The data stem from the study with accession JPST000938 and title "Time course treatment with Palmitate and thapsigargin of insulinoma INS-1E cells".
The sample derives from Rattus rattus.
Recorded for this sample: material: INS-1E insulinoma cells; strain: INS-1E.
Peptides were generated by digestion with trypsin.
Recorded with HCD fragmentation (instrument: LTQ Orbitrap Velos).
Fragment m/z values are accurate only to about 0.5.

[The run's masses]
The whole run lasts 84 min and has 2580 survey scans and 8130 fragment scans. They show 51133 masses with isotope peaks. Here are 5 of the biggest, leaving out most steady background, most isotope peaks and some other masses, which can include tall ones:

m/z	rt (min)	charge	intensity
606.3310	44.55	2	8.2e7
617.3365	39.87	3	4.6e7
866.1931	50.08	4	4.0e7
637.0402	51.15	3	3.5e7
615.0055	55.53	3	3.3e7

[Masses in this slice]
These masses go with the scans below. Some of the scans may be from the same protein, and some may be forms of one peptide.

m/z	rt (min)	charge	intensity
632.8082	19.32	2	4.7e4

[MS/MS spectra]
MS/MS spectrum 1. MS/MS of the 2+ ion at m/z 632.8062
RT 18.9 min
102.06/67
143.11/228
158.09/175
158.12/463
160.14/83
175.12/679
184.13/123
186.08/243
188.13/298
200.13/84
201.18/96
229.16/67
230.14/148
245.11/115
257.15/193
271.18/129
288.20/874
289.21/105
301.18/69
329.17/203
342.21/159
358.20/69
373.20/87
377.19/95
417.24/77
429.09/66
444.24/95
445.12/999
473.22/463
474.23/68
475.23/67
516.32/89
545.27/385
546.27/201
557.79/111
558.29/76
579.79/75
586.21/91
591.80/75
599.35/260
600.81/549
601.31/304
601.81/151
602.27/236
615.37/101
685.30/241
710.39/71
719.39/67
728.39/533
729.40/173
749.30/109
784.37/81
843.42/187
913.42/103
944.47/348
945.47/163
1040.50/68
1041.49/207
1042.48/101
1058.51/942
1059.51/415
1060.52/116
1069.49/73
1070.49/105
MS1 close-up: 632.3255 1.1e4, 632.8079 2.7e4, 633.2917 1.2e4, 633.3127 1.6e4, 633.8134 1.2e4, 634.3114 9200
Annotated peaks: no assignments
Peptide candidates: no reliable match

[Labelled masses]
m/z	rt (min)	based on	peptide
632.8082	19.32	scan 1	unknown